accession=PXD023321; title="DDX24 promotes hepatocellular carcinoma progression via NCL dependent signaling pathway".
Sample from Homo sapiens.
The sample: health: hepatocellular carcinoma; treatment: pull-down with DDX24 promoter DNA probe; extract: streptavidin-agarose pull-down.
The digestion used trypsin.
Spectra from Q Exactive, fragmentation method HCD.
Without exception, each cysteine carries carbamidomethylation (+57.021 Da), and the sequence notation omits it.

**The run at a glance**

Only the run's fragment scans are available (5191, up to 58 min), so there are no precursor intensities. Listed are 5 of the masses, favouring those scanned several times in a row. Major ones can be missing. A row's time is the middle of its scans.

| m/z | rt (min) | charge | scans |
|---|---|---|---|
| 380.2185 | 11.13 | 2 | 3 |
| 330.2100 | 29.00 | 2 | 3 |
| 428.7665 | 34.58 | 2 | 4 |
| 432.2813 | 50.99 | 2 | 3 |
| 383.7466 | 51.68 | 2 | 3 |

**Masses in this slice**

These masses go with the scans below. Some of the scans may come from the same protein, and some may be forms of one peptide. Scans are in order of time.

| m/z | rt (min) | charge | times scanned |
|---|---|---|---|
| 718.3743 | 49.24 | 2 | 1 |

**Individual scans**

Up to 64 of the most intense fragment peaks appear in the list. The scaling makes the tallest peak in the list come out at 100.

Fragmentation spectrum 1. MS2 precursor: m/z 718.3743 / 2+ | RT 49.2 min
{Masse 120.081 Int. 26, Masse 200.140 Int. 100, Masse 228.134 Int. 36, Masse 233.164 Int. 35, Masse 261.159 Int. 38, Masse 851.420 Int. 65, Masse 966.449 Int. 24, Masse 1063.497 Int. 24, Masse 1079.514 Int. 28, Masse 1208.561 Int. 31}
Best hit: QVKIWRM(+15.99)NESK picked at isotope +1, tentative, 55%; or QVKIW(+15.99)RMNESK picked at isotope +1, speculative, 5%; or another sequence or form, tentative, 40%
From: Coatomer subunit alpha (COPA, P53621), if the peptide is right
Interpreted peaks, taking the likeliest candidate: a(2) 200.140, b(2) 228.134, y(8) 1079.514, y(7) 966.449

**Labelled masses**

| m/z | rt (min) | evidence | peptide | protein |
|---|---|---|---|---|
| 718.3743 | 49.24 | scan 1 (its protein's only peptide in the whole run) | QVKIWRM(+15.99)NESK picked at isotope +1 (uncertain) | COPA, if the peptide is right (rests on one peptide) |